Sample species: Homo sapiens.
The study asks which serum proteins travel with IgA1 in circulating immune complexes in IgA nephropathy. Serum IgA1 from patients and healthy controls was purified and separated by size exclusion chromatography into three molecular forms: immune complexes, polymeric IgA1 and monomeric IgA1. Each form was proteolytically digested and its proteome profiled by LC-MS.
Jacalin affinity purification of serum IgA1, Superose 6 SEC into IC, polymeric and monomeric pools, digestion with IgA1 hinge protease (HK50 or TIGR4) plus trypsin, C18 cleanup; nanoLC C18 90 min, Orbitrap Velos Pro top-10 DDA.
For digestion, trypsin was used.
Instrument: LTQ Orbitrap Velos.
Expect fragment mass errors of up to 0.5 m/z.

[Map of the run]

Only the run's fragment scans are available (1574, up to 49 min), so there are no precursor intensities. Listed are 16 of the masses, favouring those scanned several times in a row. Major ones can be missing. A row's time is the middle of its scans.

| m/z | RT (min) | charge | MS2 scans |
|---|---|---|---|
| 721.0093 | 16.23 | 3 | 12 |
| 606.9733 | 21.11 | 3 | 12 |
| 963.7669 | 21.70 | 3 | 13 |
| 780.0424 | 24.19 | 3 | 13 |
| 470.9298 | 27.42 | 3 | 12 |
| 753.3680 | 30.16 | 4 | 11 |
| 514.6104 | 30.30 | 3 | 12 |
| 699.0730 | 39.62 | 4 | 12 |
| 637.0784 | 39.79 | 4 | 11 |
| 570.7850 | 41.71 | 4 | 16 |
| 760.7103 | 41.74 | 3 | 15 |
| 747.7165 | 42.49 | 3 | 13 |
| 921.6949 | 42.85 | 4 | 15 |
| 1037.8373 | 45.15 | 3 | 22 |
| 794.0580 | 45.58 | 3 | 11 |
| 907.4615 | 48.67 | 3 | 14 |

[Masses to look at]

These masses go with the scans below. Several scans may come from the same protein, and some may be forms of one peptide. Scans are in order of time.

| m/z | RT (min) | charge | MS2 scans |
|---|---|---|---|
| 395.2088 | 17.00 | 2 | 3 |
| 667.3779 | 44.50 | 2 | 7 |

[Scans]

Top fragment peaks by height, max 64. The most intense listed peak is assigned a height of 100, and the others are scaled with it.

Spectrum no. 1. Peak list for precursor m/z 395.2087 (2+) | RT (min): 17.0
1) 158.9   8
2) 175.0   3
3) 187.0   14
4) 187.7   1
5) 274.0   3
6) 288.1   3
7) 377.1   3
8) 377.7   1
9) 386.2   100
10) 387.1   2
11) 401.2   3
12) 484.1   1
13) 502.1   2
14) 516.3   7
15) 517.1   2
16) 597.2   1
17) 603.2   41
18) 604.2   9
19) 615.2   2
Likeliest peptide: VSTLQNQ
Est. probability: 45%
Source protein: Integrin alpha-M (ITGAM, P11215), if the peptide is right
Explained peaks:
502.1: y4
603.2: y5
187.0: b2
288.1: b3
401.2: b4
158.9: a2
386.2: prec-18^2
604.2: y5+i

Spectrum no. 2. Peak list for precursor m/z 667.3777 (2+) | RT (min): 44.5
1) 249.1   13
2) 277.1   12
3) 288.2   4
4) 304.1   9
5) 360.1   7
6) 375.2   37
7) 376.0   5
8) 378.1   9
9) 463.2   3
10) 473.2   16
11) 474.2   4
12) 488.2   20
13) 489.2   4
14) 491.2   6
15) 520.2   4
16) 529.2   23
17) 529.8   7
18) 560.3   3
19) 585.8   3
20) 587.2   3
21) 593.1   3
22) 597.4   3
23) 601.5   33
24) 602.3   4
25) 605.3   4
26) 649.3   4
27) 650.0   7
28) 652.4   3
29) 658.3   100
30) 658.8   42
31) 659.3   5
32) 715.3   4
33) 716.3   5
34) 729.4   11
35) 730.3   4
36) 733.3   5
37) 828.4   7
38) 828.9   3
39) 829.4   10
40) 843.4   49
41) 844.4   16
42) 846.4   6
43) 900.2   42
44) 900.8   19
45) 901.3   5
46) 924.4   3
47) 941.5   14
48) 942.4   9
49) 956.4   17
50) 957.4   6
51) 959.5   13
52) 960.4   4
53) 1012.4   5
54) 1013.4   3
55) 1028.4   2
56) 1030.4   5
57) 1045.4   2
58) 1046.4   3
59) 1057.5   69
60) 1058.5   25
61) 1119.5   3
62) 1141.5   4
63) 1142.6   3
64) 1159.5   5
Likeliest peptide: YIPETLNKSIR
Est. probability: 99%
Source protein: Tyrosine-protein kinase JAK1 (JAK1, P23458)
Explained peaks:
288.2: y2
375.2: y3
1057.5: y9
529.2: y9^2
585.8: y10^2
277.1: b2
959.5: b8
1046.4: b9
1159.5: b10
941.5: b8-18
1028.4: b9-18
1141.5: b10-18
249.1: a2
658.3: prec-18^2
376.0: y3+i
1058.5: y9+i

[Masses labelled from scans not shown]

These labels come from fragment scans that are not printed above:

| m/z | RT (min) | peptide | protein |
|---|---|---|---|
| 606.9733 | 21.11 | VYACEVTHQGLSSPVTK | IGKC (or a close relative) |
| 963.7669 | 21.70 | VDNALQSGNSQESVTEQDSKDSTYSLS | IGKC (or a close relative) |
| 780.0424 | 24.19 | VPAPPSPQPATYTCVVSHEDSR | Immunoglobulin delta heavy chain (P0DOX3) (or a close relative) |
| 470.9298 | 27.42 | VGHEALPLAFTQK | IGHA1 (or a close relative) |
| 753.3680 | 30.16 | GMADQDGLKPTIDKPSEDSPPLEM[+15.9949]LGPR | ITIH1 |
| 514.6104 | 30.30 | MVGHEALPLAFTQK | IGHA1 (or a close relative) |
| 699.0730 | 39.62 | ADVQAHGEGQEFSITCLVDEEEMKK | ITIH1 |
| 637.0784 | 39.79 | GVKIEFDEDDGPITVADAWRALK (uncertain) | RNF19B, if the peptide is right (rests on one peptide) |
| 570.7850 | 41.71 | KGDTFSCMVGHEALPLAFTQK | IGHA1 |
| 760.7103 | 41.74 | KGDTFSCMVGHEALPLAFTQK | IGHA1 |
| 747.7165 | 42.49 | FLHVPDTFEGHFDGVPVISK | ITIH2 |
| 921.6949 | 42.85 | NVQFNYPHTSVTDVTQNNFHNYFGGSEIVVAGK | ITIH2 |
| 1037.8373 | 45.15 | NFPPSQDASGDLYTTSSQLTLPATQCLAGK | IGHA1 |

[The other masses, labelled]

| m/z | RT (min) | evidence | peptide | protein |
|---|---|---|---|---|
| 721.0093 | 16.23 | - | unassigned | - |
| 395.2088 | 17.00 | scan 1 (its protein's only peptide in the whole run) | VSTLQNQ (only a guess) | ITGAM, if the peptide is right (rests on one peptide) |
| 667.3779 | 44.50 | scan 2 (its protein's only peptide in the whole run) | YIPETLNKSIR | JAK1 (rests on one peptide) |
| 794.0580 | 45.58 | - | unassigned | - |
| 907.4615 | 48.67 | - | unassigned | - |